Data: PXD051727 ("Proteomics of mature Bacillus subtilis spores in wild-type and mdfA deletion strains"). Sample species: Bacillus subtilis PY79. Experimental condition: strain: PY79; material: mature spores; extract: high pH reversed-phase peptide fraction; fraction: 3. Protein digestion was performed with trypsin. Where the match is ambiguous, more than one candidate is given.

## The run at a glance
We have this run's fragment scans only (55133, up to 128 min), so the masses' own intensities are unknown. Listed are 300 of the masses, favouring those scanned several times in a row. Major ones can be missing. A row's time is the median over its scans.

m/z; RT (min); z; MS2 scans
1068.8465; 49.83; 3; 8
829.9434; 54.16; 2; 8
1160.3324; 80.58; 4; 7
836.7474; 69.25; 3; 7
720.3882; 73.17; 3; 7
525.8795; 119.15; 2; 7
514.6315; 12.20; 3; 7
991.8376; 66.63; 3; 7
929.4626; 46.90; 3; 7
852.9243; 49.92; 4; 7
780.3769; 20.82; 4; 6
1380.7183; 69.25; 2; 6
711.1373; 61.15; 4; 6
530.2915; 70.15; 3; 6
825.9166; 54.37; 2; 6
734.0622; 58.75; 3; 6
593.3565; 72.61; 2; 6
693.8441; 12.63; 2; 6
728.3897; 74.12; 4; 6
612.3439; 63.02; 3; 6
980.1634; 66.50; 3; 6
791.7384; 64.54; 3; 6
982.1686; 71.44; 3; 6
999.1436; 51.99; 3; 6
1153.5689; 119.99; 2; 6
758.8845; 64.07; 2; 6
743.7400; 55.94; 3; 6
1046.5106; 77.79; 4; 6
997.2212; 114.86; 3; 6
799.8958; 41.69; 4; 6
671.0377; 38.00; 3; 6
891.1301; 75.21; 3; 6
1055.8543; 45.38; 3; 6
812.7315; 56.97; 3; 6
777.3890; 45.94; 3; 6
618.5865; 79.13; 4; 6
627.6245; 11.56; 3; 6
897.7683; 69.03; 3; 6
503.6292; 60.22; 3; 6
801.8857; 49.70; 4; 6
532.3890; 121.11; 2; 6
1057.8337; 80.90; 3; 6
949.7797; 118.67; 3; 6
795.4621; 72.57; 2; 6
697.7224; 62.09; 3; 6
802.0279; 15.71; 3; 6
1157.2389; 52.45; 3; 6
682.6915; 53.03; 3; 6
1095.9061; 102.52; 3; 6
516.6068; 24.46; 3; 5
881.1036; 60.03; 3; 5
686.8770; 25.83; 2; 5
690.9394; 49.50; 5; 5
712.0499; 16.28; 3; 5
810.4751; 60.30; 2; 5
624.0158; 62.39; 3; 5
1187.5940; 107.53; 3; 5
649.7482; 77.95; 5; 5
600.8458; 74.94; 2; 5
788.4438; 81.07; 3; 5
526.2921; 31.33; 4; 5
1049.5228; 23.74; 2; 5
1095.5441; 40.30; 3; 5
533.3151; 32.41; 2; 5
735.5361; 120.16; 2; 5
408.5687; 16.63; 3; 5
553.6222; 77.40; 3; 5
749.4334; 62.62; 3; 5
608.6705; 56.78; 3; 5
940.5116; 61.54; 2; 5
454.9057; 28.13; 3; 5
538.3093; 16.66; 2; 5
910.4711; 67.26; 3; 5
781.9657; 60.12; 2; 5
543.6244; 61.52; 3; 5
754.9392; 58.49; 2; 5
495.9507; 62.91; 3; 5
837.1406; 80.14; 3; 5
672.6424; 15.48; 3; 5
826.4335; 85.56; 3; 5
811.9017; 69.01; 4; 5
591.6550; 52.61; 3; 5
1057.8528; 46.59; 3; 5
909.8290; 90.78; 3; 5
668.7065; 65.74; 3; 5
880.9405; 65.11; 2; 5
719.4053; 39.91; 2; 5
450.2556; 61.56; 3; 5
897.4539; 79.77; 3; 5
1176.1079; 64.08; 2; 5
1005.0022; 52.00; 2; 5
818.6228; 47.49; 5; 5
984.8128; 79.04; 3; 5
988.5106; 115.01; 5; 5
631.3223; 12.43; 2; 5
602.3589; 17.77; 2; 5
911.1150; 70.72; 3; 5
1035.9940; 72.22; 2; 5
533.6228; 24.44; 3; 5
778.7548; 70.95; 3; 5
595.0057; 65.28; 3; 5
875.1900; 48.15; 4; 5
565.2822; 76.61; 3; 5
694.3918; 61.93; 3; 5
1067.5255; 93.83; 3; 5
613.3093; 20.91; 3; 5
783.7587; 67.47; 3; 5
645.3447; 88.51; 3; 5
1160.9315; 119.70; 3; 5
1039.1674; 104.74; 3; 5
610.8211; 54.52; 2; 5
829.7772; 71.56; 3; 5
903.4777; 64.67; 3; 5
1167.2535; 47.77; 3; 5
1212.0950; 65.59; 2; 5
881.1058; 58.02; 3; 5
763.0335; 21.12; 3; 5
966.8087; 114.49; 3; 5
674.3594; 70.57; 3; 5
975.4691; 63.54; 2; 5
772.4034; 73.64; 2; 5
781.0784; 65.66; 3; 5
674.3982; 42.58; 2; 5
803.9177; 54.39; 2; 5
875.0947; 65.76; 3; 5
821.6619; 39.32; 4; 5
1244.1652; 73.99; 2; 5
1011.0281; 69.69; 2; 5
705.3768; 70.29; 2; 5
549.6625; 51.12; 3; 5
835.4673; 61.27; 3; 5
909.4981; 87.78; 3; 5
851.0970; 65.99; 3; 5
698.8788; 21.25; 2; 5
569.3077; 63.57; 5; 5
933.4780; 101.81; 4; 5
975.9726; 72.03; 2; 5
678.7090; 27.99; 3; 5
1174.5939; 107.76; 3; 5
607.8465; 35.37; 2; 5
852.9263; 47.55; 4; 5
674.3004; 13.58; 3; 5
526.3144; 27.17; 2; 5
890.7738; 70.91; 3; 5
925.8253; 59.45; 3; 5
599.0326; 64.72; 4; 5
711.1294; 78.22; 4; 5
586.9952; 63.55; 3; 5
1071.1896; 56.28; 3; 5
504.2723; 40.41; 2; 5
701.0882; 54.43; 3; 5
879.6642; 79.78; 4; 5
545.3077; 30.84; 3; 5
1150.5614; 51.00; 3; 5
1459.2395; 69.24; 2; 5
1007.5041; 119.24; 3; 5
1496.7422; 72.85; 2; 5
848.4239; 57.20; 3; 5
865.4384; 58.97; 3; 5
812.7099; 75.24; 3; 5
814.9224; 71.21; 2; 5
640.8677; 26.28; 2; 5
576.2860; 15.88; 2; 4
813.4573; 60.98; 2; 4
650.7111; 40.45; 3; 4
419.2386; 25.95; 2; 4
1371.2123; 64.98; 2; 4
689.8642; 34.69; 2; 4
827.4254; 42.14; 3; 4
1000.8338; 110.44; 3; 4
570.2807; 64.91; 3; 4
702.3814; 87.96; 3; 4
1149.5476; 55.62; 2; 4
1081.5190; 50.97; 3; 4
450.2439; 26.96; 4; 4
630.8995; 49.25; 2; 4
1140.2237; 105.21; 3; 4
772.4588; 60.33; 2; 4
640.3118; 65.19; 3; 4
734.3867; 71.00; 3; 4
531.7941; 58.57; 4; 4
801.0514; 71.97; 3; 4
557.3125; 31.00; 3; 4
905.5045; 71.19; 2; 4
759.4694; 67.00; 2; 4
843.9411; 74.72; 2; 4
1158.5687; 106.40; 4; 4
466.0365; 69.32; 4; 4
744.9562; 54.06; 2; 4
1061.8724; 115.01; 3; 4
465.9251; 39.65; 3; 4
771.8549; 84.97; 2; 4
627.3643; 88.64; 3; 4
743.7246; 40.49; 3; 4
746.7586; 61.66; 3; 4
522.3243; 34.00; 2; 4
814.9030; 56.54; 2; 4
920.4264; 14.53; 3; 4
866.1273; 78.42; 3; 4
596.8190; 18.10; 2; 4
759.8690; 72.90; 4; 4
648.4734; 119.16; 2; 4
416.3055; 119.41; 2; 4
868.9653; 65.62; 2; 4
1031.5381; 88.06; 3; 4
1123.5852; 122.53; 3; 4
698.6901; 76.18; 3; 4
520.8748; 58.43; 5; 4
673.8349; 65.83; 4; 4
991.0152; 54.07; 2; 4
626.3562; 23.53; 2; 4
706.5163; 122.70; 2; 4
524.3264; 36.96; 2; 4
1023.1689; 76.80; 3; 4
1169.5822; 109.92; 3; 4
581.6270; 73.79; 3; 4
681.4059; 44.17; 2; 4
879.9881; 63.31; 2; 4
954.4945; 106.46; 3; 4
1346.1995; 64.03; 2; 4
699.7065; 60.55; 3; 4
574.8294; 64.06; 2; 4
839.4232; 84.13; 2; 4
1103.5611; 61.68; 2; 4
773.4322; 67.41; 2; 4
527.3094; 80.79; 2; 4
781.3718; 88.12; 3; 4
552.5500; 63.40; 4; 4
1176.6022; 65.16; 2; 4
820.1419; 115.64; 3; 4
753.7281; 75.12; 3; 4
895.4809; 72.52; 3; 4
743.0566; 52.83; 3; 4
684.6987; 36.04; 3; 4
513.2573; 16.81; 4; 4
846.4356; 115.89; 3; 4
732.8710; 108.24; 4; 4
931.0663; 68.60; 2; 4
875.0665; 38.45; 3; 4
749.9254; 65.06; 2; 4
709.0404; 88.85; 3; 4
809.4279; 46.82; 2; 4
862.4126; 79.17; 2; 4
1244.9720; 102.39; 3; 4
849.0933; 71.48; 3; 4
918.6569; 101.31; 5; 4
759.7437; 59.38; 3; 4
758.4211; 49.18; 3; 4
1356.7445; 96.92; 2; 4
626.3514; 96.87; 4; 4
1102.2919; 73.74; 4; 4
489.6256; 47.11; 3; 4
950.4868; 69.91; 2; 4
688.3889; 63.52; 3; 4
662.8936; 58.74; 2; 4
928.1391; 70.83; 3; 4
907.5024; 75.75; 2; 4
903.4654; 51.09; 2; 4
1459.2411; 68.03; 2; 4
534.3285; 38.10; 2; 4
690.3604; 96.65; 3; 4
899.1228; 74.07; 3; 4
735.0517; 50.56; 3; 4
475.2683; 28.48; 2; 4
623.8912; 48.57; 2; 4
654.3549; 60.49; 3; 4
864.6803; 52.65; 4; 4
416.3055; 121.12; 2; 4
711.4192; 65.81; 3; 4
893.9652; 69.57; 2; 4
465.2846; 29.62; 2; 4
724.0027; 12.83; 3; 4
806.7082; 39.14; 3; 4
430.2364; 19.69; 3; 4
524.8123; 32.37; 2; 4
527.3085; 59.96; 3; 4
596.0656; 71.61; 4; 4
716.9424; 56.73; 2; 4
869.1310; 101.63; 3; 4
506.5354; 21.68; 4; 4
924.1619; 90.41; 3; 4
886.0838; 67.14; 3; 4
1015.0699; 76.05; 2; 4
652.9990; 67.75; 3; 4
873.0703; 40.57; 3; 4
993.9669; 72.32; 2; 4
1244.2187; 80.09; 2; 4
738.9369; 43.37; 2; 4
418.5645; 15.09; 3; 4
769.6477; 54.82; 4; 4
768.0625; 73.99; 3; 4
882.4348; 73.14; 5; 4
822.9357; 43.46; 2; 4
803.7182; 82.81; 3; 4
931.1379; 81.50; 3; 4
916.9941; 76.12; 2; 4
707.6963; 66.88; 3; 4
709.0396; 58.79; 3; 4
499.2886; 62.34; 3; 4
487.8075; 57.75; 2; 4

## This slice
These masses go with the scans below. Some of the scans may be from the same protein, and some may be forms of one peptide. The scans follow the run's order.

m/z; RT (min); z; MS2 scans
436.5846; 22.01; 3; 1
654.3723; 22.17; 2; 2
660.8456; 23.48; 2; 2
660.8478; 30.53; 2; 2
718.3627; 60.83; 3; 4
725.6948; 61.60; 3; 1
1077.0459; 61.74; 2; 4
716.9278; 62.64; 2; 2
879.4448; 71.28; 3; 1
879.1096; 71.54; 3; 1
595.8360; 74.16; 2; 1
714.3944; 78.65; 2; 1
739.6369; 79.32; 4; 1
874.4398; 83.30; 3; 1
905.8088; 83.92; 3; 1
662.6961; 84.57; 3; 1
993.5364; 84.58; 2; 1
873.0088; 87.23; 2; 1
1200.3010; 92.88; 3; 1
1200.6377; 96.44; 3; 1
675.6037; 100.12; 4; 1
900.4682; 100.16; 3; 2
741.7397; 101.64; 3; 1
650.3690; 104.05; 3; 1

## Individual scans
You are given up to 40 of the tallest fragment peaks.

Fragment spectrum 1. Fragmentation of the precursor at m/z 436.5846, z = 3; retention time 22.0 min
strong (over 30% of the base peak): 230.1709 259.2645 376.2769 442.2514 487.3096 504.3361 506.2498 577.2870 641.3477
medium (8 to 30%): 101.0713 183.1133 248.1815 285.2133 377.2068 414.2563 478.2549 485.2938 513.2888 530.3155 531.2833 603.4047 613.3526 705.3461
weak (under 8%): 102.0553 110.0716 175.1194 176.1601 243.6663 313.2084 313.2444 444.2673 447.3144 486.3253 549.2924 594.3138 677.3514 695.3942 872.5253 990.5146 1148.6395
Matched peaks:
101.0713,imm Q
102.0553,imm E
230.1709,whole tag
376.2769,y1
377.2068,b1
442.2514,b2-CH4SO
478.2549,a2
486.3253,y2-H2O
487.3096,y2-NH3
504.3361,y2
506.2498,b2
513.2888,b3-CH4SO
549.2924,a3
577.2870,b3
603.4047,y3
641.3477,b4-CH4SO
677.3514,a4
705.3461,b4
Leading candidate: [TMT6plex]-M[Oxidation]EAQVQK[TMT6plex]
Confidence in the match: 0.99

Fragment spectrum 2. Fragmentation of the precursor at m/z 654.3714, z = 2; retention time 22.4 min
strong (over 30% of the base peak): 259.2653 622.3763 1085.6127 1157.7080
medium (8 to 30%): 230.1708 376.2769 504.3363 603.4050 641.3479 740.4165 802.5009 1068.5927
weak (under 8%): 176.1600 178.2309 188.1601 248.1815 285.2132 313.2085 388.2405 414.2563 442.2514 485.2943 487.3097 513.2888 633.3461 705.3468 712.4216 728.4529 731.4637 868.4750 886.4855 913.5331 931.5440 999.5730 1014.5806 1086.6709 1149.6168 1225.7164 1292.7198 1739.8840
Same neutral mass as scan 1, in a different charge state and at about the same time. Shared peaks include scan 1's b4, y1, y2 and y3.
Matched peaks:
230.1708,whole tag
376.2769,y1
442.2514,b2-CH4SO
487.3097,y2-NH3
504.3363,y2
513.2888,b3-CH4SO
603.4050,y3
622.3763,prec-CH4SO++
641.3479,b4-CH4SO
705.3468,b4
731.4637,y4
740.4165,b5-CH4SO
802.5009,y5
868.4750,b6-CH4SO
913.5331,y6-H2O
931.5440,y6
Leading candidate: [TMT6plex]-M[Oxidation]EAQVQK[TMT6plex]
Confidence in the match: 0.90

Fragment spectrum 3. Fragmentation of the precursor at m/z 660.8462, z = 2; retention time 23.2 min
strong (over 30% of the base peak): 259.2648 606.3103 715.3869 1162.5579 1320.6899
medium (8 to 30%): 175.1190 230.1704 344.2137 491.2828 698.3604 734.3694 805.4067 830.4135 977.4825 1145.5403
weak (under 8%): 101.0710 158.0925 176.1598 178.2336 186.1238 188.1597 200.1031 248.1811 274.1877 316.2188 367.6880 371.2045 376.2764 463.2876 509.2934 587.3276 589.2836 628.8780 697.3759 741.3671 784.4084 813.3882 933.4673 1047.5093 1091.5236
Matched peaks:
101.0710,imm Q
158.0925,y1-NH3
175.1190,y1
200.1031,int(QA)
230.1704,whole tag
274.1877,y2
316.2188,a1
344.2137,b1
371.2045,y3-NH3
463.2876,a2
491.2828,b2
587.3276,y5
589.2836,b3-NH3
606.3103,b3
698.3604,y6-NH3
715.3869,y6
734.3694,b4
805.4067,b5
813.3882,y7-NH3
830.4135,y7
933.4673,b6
977.4825,y8
1047.5093,b7
1320.6899,prec
Leading candidate: [TMT6plex]-NFN[Deamidated]QAQNVR
Confidence in the match: 0.99

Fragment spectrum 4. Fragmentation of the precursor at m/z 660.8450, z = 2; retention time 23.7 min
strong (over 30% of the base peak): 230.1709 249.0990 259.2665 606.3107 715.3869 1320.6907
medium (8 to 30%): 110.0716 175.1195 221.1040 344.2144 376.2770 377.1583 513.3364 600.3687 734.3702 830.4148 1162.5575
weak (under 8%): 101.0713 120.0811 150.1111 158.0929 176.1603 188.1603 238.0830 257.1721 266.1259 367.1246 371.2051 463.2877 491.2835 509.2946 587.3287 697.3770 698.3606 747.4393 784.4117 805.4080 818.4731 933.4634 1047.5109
Same precursor as scan 3. Shared peaks include that scan's b4, b5, b6, b7, y1, y5, y6 and y7.
Matched peaks:
101.0713,imm Q
120.0811,imm F
158.0929,y1-NH3
175.1195,y1
230.1709,whole tag
344.2144,b1
371.2051,y3-NH3
463.2877,a2
491.2835,b2
587.3287,y5
606.3107,b3
698.3606,y6-NH3
715.3869,y6
734.3702,b4
805.4080,b5
830.4148,y7
933.4634,b6
1047.5109,b7
1320.6907,prec
Leading candidate: [TMT6plex]-NFN[Deamidated]QAQNVR
Confidence in the match: 0.99

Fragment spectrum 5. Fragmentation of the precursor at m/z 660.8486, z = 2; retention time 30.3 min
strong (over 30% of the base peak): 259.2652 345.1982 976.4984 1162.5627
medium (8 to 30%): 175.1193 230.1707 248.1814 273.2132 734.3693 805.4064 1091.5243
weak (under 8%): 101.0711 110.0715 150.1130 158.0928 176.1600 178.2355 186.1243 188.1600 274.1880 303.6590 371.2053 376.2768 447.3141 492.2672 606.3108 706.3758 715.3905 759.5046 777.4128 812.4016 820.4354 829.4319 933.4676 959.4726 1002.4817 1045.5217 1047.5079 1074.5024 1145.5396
The same precursor as scan 3, but 7 min later. A modification may sit on another residue here, which would move the fragments between the two sites. The peaks in common include scan 3's b3, b4, b5, b6, b7, y1, y2 and y6.
Matched peaks:
101.0711,imm Q
158.0928,y1-NH3
175.1193,y1
230.1707,whole tag
274.1880,y2
345.1982,b1
371.2053,y3-NH3
492.2672,b2
606.3108,b3
706.3758,a4
715.3905,y6
734.3693,b4
777.4128,a5
805.4064,b5
812.4016,y7-NH3
829.4319,y7
933.4676,b6
959.4726,y8-NH3
976.4984,y8
1047.5079,b7
Leading candidate: [TMT6plex]-N[Deamidated]FNQAQNVR
Confidence in the match: 0.99

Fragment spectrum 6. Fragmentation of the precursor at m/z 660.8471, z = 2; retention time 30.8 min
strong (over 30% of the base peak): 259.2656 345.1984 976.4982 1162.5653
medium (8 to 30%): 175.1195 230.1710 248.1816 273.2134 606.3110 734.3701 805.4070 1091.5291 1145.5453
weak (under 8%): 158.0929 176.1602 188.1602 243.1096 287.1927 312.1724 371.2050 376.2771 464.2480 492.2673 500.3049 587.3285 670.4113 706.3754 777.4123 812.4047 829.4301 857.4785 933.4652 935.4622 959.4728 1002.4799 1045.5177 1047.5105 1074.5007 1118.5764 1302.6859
Same precursor as scan 3, but 8 min later. A modification may sit on another residue here, which would move the fragments between the two sites. Recurring here: scan 3's b3, b4, b5, b6, b7, y1 and y5.
Matched peaks:
158.0929,y1-NH3
175.1195,y1
230.1710,whole tag
345.1984,b1
371.2050,y3-NH3
492.2673,b2
587.3285,y5
606.3110,b3
706.3754,a4
734.3701,b4
777.4123,a5
805.4070,b5
812.4047,y7-NH3
829.4301,y7
933.4652,b6
959.4728,y8-NH3
976.4982,y8
1047.5105,b7
Leading candidate: [TMT6plex]-N[Deamidated]FNQAQNVR
Confidence in the match: 0.99

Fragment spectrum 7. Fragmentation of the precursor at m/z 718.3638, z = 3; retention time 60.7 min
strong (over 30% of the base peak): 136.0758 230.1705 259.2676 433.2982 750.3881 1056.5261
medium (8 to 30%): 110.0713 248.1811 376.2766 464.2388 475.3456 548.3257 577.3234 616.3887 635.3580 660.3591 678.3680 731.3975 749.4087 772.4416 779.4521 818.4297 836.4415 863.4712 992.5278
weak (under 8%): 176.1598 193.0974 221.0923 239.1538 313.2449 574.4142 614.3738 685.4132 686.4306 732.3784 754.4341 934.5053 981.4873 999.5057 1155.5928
Matched peaks:
136.0758,imm Y
193.0974,int(YG-CO)
221.0923,int(YG)
230.1705,whole tag
376.2766,y1
433.2982,y2
464.2388,b2
548.3257,y3
577.3234,b3
614.3738,b4-CH4SO
635.3580,y4
660.3591,b4-H2O
678.3680,b4
685.4132,b5-CH4SO
731.3975,b5-H2O
732.3784,y5-H2O
749.4087,b5
750.3881,y5
772.4416,b6-CH4SO
818.4297,b6-H2O
836.4415,b6
863.4712,y6
934.5053,y7
981.4873,b7-H2O
992.5278,b8-CH4SO
999.5057,b7
1056.5261,b8
1155.5928,b9-CH4SO
Leading candidate: [TMT6plex]-SM[Oxidation]ITASYGYALDSDGK[TMT6plex]
Confidence in the match: 0.99

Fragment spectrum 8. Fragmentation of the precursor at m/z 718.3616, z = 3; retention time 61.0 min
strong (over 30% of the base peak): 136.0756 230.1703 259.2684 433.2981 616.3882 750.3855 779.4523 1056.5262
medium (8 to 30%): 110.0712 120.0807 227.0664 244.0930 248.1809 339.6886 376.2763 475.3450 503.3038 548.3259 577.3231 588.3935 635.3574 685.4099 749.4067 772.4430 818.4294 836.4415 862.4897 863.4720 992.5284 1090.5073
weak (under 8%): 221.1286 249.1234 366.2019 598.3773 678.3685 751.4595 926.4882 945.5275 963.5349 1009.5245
The same precursor as scan 7 and at about the same time. Shared peaks include scan 7's b6, b8, y1, y2, y3, y4, y5 and y6.
Matched peaks:
136.0756,imm Y
230.1703,whole tag
376.2763,y1
433.2981,y2
548.3259,y3
577.3231,b3
635.3574,y4
678.3685,b4
685.4099,b5-CH4SO
749.4067,b5
750.3855,y5
772.4430,b6-CH4SO
818.4294,b6-H2O
836.4415,b6
863.4720,y6
992.5284,b8-CH4SO
1056.5262,b8
Leading candidate: [TMT6plex]-SM[Oxidation]ITASYGYALDSDGK[TMT6plex]
Confidence in the match: 0.90

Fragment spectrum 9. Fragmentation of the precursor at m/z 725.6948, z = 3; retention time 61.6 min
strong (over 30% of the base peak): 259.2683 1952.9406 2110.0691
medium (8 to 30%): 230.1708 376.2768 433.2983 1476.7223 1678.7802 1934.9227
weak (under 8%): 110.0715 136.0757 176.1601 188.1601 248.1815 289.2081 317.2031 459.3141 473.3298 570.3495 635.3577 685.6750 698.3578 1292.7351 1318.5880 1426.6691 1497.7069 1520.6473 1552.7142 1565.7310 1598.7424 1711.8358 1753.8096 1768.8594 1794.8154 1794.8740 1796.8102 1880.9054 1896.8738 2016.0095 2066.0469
Matched peaks:
136.0757,imm Y
230.1708,whole tag
289.2081,a1
317.2031,b1
376.2768,y1
433.2983,y2
635.3577,y4
1426.6691,y11
1476.7223,b12-CH4SO
1497.7069,y12
1598.7424,y13
1678.7802,b14-CH4SO
1711.8358,y14
1794.8740,y15-CH4SO
Leading candidate: [TMT6plex]-SM[Oxidation]ITASYGYALDSDGK[TMT6plex] with a sodium ion in place of a proton (+21.982 Da); the site is not settled
Confidence in the match: 0.40
Could also be: something else, probability 0.60

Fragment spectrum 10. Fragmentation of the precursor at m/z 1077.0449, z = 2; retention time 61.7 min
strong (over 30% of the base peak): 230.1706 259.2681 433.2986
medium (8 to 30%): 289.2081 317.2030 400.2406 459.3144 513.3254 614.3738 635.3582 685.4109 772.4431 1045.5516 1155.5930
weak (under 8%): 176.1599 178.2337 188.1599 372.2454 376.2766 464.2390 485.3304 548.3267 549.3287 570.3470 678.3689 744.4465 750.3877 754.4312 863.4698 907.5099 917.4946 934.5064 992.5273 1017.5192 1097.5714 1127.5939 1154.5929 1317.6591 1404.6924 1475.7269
Same neutral mass as scan 7, at another charge. The peaks in common include scan 7's b4, y1, y2, y3, y4, y5, y6 and y7.
Matched peaks:
230.1706,whole tag
289.2081,a1
317.2030,b1
376.2766,y1
400.2406,b2-CH4SO
433.2986,y2
464.2390,b2
513.3254,b3-CH4SO
548.3267,y3
549.3287,a3
614.3738,b4-CH4SO
635.3582,y4
678.3689,b4
685.4109,b5-CH4SO
750.3877,y5
772.4431,b6-CH4SO
863.4698,y6
934.5064,y7
992.5273,b8-CH4SO
1097.5714,y8
1154.5929,y9
1155.5930,b9-CH4SO
1317.6591,y10
1404.6924,y11
1475.7269,y12
Leading candidate: [TMT6plex]-SM[Oxidation]ITASYGYALDSDGK[TMT6plex]
Confidence in the match: 0.99

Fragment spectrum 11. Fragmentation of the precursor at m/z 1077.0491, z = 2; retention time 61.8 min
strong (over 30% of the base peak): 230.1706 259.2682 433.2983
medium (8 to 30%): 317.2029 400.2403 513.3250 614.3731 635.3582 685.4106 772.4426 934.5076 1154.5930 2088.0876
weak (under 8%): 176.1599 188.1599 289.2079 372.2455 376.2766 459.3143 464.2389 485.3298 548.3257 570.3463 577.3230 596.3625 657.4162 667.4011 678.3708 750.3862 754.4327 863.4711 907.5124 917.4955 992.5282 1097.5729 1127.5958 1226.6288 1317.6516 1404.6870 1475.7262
The same precursor as scan 10 and at about the same time. Shared peaks include scan 10's y5, y6, y7, y8, y9, y10, y11 and y12.
Matched peaks:
230.1706,whole tag
289.2079,a1
317.2029,b1
376.2766,y1
400.2403,b2-CH4SO
433.2983,y2
464.2389,b2
513.3250,b3-CH4SO
548.3257,y3
577.3230,b3
614.3731,b4-CH4SO
635.3582,y4
678.3708,b4
685.4106,b5-CH4SO
750.3862,y5
772.4426,b6-CH4SO
863.4711,y6
934.5076,y7
992.5282,b8-CH4SO
1097.5729,y8
1154.5930,y9
1226.6288,b10-CH4SO
1317.6516,y10
1404.6870,y11
1475.7262,y12
Leading candidate: [TMT6plex]-SM[Oxidation]ITASYGYALDSDGK[TMT6plex]
Confidence in the match: 0.99

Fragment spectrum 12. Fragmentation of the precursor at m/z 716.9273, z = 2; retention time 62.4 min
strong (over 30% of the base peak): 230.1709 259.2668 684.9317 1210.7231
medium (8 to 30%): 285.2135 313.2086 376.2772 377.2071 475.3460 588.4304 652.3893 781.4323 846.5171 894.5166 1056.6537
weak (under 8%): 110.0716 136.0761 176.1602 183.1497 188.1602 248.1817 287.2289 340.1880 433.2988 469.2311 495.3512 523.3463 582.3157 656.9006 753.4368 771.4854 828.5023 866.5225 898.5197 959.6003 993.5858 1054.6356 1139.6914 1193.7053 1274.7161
Matched peaks:
230.1709,whole tag
340.1880,int(PIE)
376.2772,y1
377.2071,b1
469.2311,int(PIEE)
475.3460,y2
523.3463,b3-CH4SO
582.3157,int(PIEEL)
588.4304,y3
652.3893,b4-CH4SO
684.9317,prec-CH4SO++
781.4323,b5-CH4SO
828.5023,y5-H2O
846.5171,y5
894.5166,b6-CH4SO
959.6003,y6
993.5858,b7-CH4SO
1056.6537,y7
Leading candidate: [TMT6plex]-M[Oxidation]PIEELVK[TMT6plex]
Confidence in the match: 0.99

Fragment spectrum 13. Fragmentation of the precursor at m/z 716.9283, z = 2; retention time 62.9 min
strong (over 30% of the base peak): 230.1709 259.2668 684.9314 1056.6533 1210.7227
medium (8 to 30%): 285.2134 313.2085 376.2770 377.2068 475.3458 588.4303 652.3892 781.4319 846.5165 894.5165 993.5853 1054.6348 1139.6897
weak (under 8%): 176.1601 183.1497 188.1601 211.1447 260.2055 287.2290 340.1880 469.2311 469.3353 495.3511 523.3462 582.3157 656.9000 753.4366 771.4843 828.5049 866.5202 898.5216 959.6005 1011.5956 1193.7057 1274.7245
Same precursor as scan 12. Shared peaks include scan 12's b1, y1, y2, y3, y5, y6 and y7.
Matched peaks:
230.1709,whole tag
340.1880,int(PIE)
376.2770,y1
377.2068,b1
469.2311,int(PIEE)
475.3458,y2
523.3462,b3-CH4SO
582.3157,int(PIEEL)
588.4303,y3
652.3892,b4-CH4SO
684.9314,prec-CH4SO++
781.4319,b5-CH4SO
828.5049,y5-H2O
846.5165,y5
894.5165,b6-CH4SO
959.6005,y6
993.5853,b7-CH4SO
1056.6533,y7
Leading candidate: [TMT6plex]-M[Oxidation]PIEELVK[TMT6plex]
Confidence in the match: 0.99

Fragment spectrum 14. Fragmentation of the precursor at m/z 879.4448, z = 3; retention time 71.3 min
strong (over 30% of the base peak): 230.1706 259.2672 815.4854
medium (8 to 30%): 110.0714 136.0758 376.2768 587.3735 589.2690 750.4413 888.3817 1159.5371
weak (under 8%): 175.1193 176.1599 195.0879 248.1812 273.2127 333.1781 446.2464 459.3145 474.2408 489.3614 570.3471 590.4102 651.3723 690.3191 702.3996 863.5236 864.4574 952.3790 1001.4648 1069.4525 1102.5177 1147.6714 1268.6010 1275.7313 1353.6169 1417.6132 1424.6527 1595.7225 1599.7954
Matched peaks:
110.0714,imm H
230.1706,whole tag
376.2768,y1
446.2464,a2
474.2408,b2
489.3614,y2
589.2690,b3
590.4102,y3
690.3191,b4
750.4413,y4
863.5236,y5
888.3817,b6-CH4SO
952.3790,b6
1001.4648,b7-CH4SO
1102.5177,b8-CH4SO
1147.6714,y8
1159.5371,b9-CH4SO
1275.7313,y10
1353.6169,b11-CH4SO
1417.6132,b11
1424.6527,b12-CH4SO
1595.7225,b14-CH4SO
Leading candidate: [TMT6plex]-EDDTM[Oxidation]DITGHGAGNLIC[Carbamidomethyl]TLK[TMT6plex] with an M+1 precursor
Confidence in the match: 0.99

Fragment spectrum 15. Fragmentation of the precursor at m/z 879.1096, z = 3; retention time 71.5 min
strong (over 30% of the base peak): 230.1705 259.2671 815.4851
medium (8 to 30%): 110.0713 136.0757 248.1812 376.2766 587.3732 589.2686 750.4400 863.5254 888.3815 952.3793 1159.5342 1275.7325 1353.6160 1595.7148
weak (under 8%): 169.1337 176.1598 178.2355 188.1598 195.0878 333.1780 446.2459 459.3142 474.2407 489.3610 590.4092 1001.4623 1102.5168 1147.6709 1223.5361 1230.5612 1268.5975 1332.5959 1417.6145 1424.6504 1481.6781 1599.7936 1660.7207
Matched peaks:
110.0713,imm H
230.1705,whole tag
376.2766,y1
446.2459,a2
474.2407,b2
489.3610,y2
589.2686,b3
590.4092,y3
750.4400,y4
863.5254,y5
888.3815,b6-CH4SO
952.3793,b6
1001.4623,b7-CH4SO
1102.5168,b8-CH4SO
1147.6709,y8
1159.5342,b9-CH4SO
1223.5361,b9
1275.7325,y10
1353.6160,b11-CH4SO
1417.6145,b11
1424.6504,b12-CH4SO
1481.6781,b13-CH4SO
1595.7148,b14-CH4SO
Leading candidate: [TMT6plex]-EDDTM[Oxidation]DITGHGAGNLIC[Carbamidomethyl]TLK[TMT6plex]
Confidence in the match: 0.99

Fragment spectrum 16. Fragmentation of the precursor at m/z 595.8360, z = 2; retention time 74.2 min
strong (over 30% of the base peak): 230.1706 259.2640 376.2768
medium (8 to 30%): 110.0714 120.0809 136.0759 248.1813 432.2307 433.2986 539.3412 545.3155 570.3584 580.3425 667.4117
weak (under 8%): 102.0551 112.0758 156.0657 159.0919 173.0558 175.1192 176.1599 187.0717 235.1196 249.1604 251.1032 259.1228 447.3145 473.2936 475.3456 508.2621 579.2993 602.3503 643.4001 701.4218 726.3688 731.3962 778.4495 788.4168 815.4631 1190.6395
Matched peaks: none made
Leading candidate: unidentified

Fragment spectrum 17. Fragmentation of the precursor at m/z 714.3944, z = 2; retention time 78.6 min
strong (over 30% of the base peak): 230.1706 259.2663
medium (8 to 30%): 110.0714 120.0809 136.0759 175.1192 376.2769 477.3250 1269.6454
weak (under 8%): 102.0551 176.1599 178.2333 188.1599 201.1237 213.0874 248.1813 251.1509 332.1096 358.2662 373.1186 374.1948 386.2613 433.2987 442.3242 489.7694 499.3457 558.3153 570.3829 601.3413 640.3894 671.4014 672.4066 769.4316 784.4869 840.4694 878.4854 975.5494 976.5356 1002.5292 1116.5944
Matched peaks:
102.0551,imm E
120.0809,imm F
136.0759,imm Y
175.1192,y1
230.1706,whole tag
358.2662,a2
386.2613,b2
499.3457,b3
878.4854,b6
Leading candidate: [TMT6plex]-GVIYSEFIDR
Confidence in the match: 0.90

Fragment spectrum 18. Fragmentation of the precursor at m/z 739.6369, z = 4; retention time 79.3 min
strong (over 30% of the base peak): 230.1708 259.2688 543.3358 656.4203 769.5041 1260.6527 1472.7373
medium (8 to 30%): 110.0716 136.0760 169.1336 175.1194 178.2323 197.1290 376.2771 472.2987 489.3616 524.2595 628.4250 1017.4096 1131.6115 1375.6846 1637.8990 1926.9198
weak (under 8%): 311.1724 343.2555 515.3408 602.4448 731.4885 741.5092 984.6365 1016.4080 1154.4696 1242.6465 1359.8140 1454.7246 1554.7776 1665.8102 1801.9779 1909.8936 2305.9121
Matched peaks:
110.0716,imm H
136.0760,imm Y
169.1336,int(PV-CO)
175.1194,y1
197.1290,int(PV)
230.1708,whole tag
311.1724,int(PVN)
343.2555,b1
472.2987,b2
515.3408,a3
524.2595,y4
543.3358,b3
628.4250,a4
656.4203,b4
741.5092,a5
769.5041,b5
1131.6115,y7
1260.6527,y8
1375.6846,y9
1454.7246,y10-H2O
1472.7373,y10
1926.9198,y14-CH4SO
Leading candidate: [TMT6plex]-IEALLPVNEQM[Oxidation]PN[Deamidated]ESYK[TMT6plex]PHDR
Confidence in the match: 0.98

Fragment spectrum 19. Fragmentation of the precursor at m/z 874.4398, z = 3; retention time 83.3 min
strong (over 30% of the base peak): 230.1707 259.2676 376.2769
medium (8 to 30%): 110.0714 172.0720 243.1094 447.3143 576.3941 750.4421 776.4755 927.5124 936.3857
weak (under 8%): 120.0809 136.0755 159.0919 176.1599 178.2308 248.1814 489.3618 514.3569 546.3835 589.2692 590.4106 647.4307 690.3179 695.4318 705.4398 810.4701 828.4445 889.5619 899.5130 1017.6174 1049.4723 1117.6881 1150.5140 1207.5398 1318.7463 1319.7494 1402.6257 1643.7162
Matched peaks:
110.0714,imm H
230.1707,whole tag
376.2769,y1
489.3618,y2
589.2692,b3
590.4106,y3
690.3179,b4
750.4421,y4
936.3857,b6
1049.4723,b7
1150.5140,b8
1207.5398,b9
Leading candidate: [TMT6plex]-EDDTMDITGHGAGN[Deamidated]LIC[Carbamidomethyl]TLK[TMT6plex] with an M+1 precursor
Confidence in the match: 0.55
Could also be: [TMT6plex]-EDDTMDITGHGAGNLIC[Carbamidomethyl]TLK[TMT6plex] with an M+2 precursor, probability 0.35
The 1 Da shift has two readings: isotope or deamidation.

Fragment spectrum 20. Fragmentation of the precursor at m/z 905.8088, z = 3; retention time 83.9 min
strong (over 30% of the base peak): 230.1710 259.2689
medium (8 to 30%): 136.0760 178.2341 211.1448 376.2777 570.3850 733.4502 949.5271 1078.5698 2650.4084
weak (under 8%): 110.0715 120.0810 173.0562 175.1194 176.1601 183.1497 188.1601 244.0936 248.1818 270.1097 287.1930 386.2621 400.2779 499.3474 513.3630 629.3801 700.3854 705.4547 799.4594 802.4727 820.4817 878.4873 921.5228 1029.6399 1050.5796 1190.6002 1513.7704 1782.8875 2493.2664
Against scan 17, the neutral mass is about 1287.63 Da heavier. The peaks in common include scan 17's b2, b3, b6 and y1.
Matched peaks:
120.0810,imm F
136.0760,imm Y
175.1194,y1
230.1710,whole tag
287.1930,b1
386.2621,b2
499.3474,b3
878.4873,b6
1513.7704,y13-CH4SO
1782.8875,b13
Leading candidate: [TMT6plex]-GVIYSEFIDREEDIM[Oxidation]TGIVQR
Confidence in the match: 0.90

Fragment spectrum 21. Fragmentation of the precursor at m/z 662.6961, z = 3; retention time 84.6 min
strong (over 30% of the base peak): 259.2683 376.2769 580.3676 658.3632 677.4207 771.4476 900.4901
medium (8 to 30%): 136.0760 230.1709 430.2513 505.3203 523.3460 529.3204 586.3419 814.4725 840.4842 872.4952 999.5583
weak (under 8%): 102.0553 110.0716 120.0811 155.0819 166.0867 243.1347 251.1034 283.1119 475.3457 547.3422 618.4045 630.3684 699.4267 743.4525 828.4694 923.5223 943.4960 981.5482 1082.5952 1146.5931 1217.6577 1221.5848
Matched peaks:
102.0553,imm E
120.0811,imm F
136.0760,imm Y
155.0819,int(PG)
230.1709,whole tag
243.1347,int(EI)
376.2769,y1
430.2513,b2
523.3460,y2
529.3204,b3
580.3676,y3
630.3684,a4
658.3632,b4
677.4207,y4
743.4525,a5
771.4476,b5
840.4842,y5
872.4952,a6
900.4901,b6
923.5223,y6-CH4SO
981.5482,b7-H2O
999.5583,b7
1082.5952,b8-CH4SO
1146.5931,b8
Leading candidate: [TMT6plex]-AEVEIEVM[Oxidation]YPGFK[TMT6plex]
Confidence in the match: 0.99

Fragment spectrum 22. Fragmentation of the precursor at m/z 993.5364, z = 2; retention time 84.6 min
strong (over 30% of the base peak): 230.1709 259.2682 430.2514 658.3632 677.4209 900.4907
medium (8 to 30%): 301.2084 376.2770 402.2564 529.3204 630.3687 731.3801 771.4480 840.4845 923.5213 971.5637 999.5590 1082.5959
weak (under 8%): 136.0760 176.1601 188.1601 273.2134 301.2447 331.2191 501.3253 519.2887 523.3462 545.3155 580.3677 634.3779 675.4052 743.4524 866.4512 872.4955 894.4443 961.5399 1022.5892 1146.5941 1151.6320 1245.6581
The same neutral mass as scan 21, in a different charge state and at about the same time. Recurring here: scan 21's b6, b7, b8, y1, y2, y3, y4 and y5.
Matched peaks:
136.0760,imm Y
230.1709,whole tag
273.2134,a1
301.2084,b1
376.2770,y1
402.2564,a2
430.2514,b2
501.3253,a3
523.3462,y2
529.3204,b3
580.3677,y3
630.3687,a4
658.3632,b4
677.4209,y4
743.4524,a5
771.4480,b5
840.4845,y5
872.4955,a6
900.4907,b6
923.5213,y6-CH4SO
961.5399,prec-CH4SO++
971.5637,a7
999.5590,b7
1022.5892,y7-CH4SO
1082.5959,b8-CH4SO
1146.5941,b8
1151.6320,y8-CH4SO
1245.6581,b9-CH4SO
Leading candidate: [TMT6plex]-AEVEIEVM[Oxidation]YPGFK[TMT6plex]
Confidence in the match: 0.99

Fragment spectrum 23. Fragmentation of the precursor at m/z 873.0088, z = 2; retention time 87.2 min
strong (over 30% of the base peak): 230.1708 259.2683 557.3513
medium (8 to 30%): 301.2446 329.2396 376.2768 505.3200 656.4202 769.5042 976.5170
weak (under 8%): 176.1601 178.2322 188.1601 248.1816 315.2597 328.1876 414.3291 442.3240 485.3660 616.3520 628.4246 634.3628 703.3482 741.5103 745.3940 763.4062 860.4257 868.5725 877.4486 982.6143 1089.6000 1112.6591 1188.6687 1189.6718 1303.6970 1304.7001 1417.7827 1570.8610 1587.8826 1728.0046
Matched peaks:
230.1708,whole tag
301.2446,a1
328.1876,int(LDV)
329.2396,b1
376.2768,y1
414.3291,a2
442.3240,b2
505.3200,y2
557.3513,b3
616.3520,y3-H2O
628.4246,a4
634.3628,y3
656.4202,b4
741.5103,a5
745.3940,y4-H2O
763.4062,y4
769.5042,b5
860.4257,y5-NH3
868.5725,b6
877.4486,y5
976.5170,y6
982.6143,b7
1089.6000,y7
1188.6687,y8
1189.6718,y8 13C
1303.6970,y9
1304.7001,y9 13C
Leading candidate: [TMT6plex]-VLDVIVNEEEK[TMT6plex]
Confidence in the match: 0.99

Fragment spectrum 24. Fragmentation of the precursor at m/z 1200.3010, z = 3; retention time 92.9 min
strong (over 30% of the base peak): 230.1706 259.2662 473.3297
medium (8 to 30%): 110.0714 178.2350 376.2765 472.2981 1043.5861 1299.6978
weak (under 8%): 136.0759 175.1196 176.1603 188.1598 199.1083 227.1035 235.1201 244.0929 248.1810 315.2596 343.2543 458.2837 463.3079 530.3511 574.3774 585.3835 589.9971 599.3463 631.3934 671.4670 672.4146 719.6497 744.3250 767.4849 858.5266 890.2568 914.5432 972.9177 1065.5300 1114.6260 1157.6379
Matched peaks:
110.0714,imm H
136.0759,imm Y
230.1706,whole tag
315.2596,a1
343.2543,b1
376.2765,y1
472.2981,b2
473.3297,y2
574.3774,y3
585.3835,b3
672.4146,b4
767.4849,b5-H2O
914.5432,b6
1043.5861,b7
1114.6260,b8
1299.6978,b10
Leading candidate: [TMT6plex]-LEISIEEAQGIHPEYM[Oxidation]VGDVVEIEVTPK[TMT6plex]
Confidence in the match: 0.90

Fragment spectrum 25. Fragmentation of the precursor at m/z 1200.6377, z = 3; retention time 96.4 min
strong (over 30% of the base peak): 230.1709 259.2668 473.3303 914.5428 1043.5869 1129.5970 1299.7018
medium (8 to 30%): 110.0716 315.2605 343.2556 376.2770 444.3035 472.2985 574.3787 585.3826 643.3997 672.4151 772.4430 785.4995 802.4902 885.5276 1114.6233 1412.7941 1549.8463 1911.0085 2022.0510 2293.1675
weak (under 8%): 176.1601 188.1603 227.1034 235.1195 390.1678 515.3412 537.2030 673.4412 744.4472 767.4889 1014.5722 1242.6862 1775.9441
Matched peaks:
110.0716,imm H
227.1034,int(PE)
230.1709,whole tag
235.1195,int(HP)
315.2605,a1
343.2556,b1
376.2770,y1
390.1678,int(PEY)
444.3035,a2
472.2985,b2
473.3303,y2
537.2030,int(PEYM[Oxidation])
574.3787,y3
585.3826,b3
672.4151,b4
673.4412,y4
767.4889,b5-H2O
785.4995,b5
802.4902,y5
914.5428,b6
1043.5869,b7
1114.6233,b8
1242.6862,b9
1299.7018,b10
1412.7941,b11
1549.8463,b12
1775.9441,b14
2022.0510,b16-CH4SO
2293.1675,b19-CH4SO
Leading candidate: [TMT6plex]-LEISIEEAQGIHPEYM[Oxidation]VGDVVEIEVTPK[TMT6plex] with an M+1 precursor
Confidence in the match: 0.99

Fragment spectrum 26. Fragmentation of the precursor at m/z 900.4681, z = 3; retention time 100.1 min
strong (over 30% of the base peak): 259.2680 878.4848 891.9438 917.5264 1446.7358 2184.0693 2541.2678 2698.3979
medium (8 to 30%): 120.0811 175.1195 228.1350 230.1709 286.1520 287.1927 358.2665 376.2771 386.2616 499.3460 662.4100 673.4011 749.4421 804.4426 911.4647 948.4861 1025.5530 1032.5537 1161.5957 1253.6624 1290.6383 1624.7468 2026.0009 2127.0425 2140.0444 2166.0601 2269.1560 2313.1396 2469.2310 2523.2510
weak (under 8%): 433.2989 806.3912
Compared with scan 20, this peptide measures about 16.02 Da lighter. Recurring here: scan 20's b1, b2, b3, b6 and y1.
Matched peaks:
120.0811,imm F
175.1195,y1
228.1350,int(VQ)
230.1709,whole tag
286.1520,y2-NH3
287.1927,b1
358.2665,a2
386.2616,b2
499.3460,b3
662.4100,b4
673.4011,y6
749.4421,b5
804.4426,y7
878.4848,b6
891.9438,b13++
911.4647,y15++
917.5264,y8
948.4861,b14++
1025.5530,b7
1032.5537,y9
1161.5957,y10
1253.6624,b9
1290.6383,y11
1446.7358,y12
Leading candidate: [TMT6plex]-GVIYSEFIDREEDIMTGIVQR
Confidence in the match: 0.99

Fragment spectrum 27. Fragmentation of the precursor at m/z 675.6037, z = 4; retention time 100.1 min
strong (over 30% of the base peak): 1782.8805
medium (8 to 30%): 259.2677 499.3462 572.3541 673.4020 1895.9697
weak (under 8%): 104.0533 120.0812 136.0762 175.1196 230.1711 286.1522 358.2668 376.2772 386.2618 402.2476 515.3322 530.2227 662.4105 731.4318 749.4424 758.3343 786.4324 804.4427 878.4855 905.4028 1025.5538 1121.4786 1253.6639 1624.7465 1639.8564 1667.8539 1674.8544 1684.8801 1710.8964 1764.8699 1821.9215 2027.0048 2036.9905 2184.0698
Same neutral mass as scan 26, at another charge and at about the same time. Recurring here: that scan's b4, b5, b6, b7, b9, y1, y6 and y7.
Matched peaks:
104.0533,imm M
120.0812,imm F
136.0762,imm Y
175.1196,y1
230.1711,whole tag
286.1522,y2-NH3
358.2668,a2
386.2618,b2
402.2476,y3
499.3462,b3
515.3322,y4
530.2227,int(DREE)
572.3541,y5
662.4105,b4
673.4020,y6
731.4318,b5-H2O
749.4424,b5
786.4324,y7-H2O
804.4427,y7
878.4855,b6
1025.5538,b7
1253.6639,b9
1639.8564,a12
1667.8539,b12
1674.8544,y14
1764.8699,b13-H2O
1782.8805,b13
1821.9215,y15
1895.9697,b14
2027.0048,b15
Leading candidate: [TMT6plex]-GVIYSEFIDREEDIMTGIVQR
Confidence in the match: 0.99

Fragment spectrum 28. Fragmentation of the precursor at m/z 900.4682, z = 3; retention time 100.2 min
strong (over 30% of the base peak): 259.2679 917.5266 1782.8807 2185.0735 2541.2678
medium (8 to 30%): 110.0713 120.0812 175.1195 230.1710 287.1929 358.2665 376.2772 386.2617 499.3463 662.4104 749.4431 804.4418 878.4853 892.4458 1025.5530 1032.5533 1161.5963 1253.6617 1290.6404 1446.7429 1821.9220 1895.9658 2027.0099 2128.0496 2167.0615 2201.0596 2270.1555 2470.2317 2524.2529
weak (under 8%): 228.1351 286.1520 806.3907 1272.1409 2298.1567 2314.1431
The same precursor as scan 26 and at about the same time. Shared peaks include scan 26's b9, y1, y7, y8, y9, y10, y11 and y12.
Matched peaks:
120.0812,imm F
175.1195,y1
228.1351,int(VQ)
230.1710,whole tag
286.1520,y2-NH3
287.1929,b1
358.2665,a2
386.2617,b2
499.3463,b3
662.4104,b4
749.4431,b5
804.4418,y7
878.4853,b6
917.5266,y8
1025.5530,b7
1032.5533,y9
1161.5963,y10
1253.6617,b9
1290.6404,y11
1446.7429,y12
1782.8807,b13
1821.9220,y15
1895.9658,b14
2027.0099,b15
2128.0496,b16
2167.0615,b17-H2O
2185.0735,b17
2201.0596,y18
2270.1555,a18
2298.1567,b18
2314.1431,y19
Leading candidate: [TMT6plex]-GVIYSEFIDREEDIMTGIVQR
Confidence in the match: 0.99

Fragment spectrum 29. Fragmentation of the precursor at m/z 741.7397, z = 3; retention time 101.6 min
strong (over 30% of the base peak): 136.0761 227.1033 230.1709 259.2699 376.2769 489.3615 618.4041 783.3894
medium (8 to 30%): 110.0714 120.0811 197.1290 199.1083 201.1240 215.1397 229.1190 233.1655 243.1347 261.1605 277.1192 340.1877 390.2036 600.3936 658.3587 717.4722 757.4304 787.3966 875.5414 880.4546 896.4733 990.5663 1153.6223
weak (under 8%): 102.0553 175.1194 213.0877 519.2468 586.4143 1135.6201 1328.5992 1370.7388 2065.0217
Matched peaks:
102.0553,imm E
120.0811,imm F
136.0761,imm Y
197.1290,int(VP)
199.1083,int(PE-CO)
201.1240,int(TV)
215.1397,int(EI-CO)
227.1033,int(PE)
229.1190,int(EV)
230.1709,whole tag
233.1655,a2
243.1347,int(EI)
261.1605,b2
277.1192,int(FE)
340.1877,int(PEI)
376.2769,y1
390.2036,b3
489.3615,y2
519.2468,int(FEIE)
600.3936,y3-H2O
618.4041,y3
717.4722,y4
875.5414,y6
990.5663,y7
1135.6201,y8-H2O
Leading candidate: LFEIEVPEIYDGTVELK[TMT6plex]
Confidence in the match: 0.99

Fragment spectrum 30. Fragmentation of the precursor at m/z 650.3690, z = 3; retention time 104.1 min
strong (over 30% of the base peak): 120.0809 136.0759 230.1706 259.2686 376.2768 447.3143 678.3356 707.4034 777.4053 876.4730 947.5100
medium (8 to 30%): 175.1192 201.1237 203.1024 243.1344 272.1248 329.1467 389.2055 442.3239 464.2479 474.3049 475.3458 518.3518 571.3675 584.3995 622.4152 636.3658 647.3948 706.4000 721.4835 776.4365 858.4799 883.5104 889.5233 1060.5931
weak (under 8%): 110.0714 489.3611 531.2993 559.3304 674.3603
Matched peaks:
230.1706,whole tag
243.1344,int(IE)
272.1248,int(EAA)
376.2768,y1
447.3143,y2
518.3518,y3
531.2993,b3
647.3948,y4
678.3356,b4
776.4365,y5
777.4053,b5
876.4730,b6
883.5104,b7-CH4SO
889.5233,y6
947.5100,b7
1060.5931,b8
Leading candidate: [TMT6plex]-TAEM[Oxidation]VVAIIEEAAK[TMT6plex]
Confidence in the match: 0.90

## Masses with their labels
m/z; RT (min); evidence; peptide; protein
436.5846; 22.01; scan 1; [TMT6plex]-M[Oxidation]EAQVQK[TMT6plex]; yqjE
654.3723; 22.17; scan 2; [TMT6plex]-M[Oxidation]EAQVQK[TMT6plex]; yqjE
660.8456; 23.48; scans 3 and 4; [TMT6plex]-NFN[Deamidated]QAQNVR; nusA
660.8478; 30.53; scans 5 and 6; [TMT6plex]-N[Deamidated]FNQAQNVR; nusA
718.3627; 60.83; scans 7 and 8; [TMT6plex]-SM[Oxidation]ITASYGYALDSDGK[TMT6plex]; yqjE
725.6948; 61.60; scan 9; [TMT6plex]-SM[Oxidation]ITASYGYALDSDGK[TMT6plex] plus a sodium ion in place of a proton (+21.982 Da), site not determined (only a guess); yqjE, if the peptide is right
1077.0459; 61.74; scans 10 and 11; [TMT6plex]-SM[Oxidation]ITASYGYALDSDGK[TMT6plex]; yqjE
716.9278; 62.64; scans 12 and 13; [TMT6plex]-M[Oxidation]PIEELVK[TMT6plex]; yqjE
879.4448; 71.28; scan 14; [TMT6plex]-EDDTM[Oxidation]DITGHGAGNLIC[Carbamidomethyl]TLK[TMT6plex] with an M+1 precursor; yqjE
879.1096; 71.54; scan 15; [TMT6plex]-EDDTM[Oxidation]DITGHGAGNLIC[Carbamidomethyl]TLK[TMT6plex]; yqjE
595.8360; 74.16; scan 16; no label; -
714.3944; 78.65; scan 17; [TMT6plex]-GVIYSEFIDR; nusA
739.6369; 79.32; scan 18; [TMT6plex]-IEALLPVNEQM[Oxidation]PN[Deamidated]ESYK[TMT6plex]PHDR; nusA
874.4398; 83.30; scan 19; [TMT6plex]-EDDTMDITGHGAGN[Deamidated]LIC[Carbamidomethyl]TLK[TMT6plex] with an M+1 precursor (uncertain); yqjE
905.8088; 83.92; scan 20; [TMT6plex]-GVIYSEFIDREEDIM[Oxidation]TGIVQR; nusA
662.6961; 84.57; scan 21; [TMT6plex]-AEVEIEVM[Oxidation]YPGFK[TMT6plex]; yqjE
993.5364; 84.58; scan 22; [TMT6plex]-AEVEIEVM[Oxidation]YPGFK[TMT6plex]; yqjE
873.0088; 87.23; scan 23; [TMT6plex]-VLDVIVNEEEK[TMT6plex]; nusA
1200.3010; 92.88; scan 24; [TMT6plex]-LEISIEEAQGIHPEYM[Oxidation]VGDVVEIEVTPK[TMT6plex]; nusA
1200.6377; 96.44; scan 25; [TMT6plex]-LEISIEEAQGIHPEYM[Oxidation]VGDVVEIEVTPK[TMT6plex] with an M+1 precursor; nusA
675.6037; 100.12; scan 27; [TMT6plex]-GVIYSEFIDREEDIMTGIVQR; nusA
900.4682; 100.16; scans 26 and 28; [TMT6plex]-GVIYSEFIDREEDIMTGIVQR; nusA
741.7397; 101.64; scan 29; LFEIEVPEIYDGTVELK[TMT6plex]; nusA
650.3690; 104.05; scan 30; [TMT6plex]-TAEM[Oxidation]VVAIIEEAAK[TMT6plex]; yqjE

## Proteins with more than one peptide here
- Scans 1, 2, 7, 8, 10, 11, 12, 13, 14, 15, 19, 21, 22 and 30: 6 peptides of Uncharacterized protein YqjE (yqjE, P54542). These scans cover residues 44-63, 152-167, 256-262, 278-290 and 350-371 of its 371 residues. Scan 9 may belong here too.
- Scans 3, 4, 5, 6, 17, 18, 20, 23, 24, 25, 26, 27, 28 and 29: 7 peptides of Transcription termination/antitermination protein NusA (nusA, P32727). These scans cover residues 38-46, 73-100, 124-144, 157-177, 207-223 and 292-302 of its 371 residues.